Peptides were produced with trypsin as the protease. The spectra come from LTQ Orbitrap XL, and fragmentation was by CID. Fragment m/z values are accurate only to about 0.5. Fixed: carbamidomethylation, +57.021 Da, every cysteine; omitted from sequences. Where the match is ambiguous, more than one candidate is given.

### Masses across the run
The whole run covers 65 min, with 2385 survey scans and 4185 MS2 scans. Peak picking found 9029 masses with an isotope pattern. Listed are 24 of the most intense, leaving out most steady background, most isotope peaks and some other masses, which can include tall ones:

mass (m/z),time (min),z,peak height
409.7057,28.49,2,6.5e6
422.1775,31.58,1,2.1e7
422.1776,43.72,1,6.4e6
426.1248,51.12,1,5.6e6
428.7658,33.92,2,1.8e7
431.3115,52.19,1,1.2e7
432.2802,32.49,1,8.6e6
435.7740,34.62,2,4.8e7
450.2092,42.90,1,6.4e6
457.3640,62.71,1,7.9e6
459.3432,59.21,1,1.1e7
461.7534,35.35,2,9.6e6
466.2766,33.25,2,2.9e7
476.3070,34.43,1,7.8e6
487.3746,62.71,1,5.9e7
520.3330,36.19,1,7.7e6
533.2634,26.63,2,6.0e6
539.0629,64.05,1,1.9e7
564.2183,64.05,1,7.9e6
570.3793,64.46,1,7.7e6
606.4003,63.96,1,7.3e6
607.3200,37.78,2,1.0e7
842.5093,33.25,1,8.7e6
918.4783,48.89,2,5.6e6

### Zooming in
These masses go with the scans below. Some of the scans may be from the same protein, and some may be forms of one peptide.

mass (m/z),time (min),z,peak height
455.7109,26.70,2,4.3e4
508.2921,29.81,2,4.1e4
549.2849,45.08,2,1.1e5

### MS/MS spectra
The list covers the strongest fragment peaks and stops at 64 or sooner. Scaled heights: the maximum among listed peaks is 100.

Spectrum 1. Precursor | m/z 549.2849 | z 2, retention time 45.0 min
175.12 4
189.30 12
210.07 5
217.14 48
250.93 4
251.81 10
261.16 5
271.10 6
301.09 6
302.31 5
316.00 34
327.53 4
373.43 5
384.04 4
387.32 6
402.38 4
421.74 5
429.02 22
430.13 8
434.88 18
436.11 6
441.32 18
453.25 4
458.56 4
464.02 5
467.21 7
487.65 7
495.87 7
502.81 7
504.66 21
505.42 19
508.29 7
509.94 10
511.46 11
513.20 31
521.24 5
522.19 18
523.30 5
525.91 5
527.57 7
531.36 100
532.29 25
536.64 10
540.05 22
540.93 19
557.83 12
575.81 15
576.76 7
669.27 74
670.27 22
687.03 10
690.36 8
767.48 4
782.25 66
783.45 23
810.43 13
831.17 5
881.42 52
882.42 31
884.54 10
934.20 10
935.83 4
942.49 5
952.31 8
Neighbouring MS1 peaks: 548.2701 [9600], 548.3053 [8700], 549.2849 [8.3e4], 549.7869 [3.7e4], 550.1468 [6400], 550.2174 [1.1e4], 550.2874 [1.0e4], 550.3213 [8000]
Proposed peptide: unassigned

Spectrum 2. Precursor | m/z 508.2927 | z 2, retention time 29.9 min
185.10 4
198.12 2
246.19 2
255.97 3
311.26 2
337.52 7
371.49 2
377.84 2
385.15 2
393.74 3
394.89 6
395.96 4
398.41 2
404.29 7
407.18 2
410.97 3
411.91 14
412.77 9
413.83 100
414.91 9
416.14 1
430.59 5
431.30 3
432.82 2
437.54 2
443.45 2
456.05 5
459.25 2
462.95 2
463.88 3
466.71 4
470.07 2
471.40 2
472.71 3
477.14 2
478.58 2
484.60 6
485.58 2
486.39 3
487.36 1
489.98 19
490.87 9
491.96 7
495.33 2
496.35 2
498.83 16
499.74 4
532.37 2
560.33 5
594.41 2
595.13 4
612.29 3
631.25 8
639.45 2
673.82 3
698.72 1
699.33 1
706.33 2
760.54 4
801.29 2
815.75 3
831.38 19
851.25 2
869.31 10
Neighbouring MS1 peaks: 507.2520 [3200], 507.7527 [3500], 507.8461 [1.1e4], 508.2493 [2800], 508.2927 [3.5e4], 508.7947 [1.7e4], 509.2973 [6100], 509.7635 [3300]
Proposed peptide: unassigned

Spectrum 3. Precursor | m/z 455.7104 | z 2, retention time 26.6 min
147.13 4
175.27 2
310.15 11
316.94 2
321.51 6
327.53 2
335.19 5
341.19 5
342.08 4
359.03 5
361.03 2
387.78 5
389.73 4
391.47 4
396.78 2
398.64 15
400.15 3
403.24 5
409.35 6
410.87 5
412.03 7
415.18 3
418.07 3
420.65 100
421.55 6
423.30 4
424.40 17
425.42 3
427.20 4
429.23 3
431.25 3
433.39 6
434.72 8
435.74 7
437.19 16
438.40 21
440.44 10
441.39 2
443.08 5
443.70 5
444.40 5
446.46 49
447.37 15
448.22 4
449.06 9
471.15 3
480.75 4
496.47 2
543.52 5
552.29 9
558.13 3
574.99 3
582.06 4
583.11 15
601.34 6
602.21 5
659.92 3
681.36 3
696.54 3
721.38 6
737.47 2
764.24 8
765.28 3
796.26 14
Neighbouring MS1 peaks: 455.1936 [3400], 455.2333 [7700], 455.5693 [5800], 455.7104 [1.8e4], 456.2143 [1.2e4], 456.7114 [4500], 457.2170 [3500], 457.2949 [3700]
Proposed peptide: no peptide assigned

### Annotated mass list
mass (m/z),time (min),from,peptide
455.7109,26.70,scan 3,unlabelled
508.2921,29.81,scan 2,unlabelled
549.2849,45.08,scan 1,unlabelled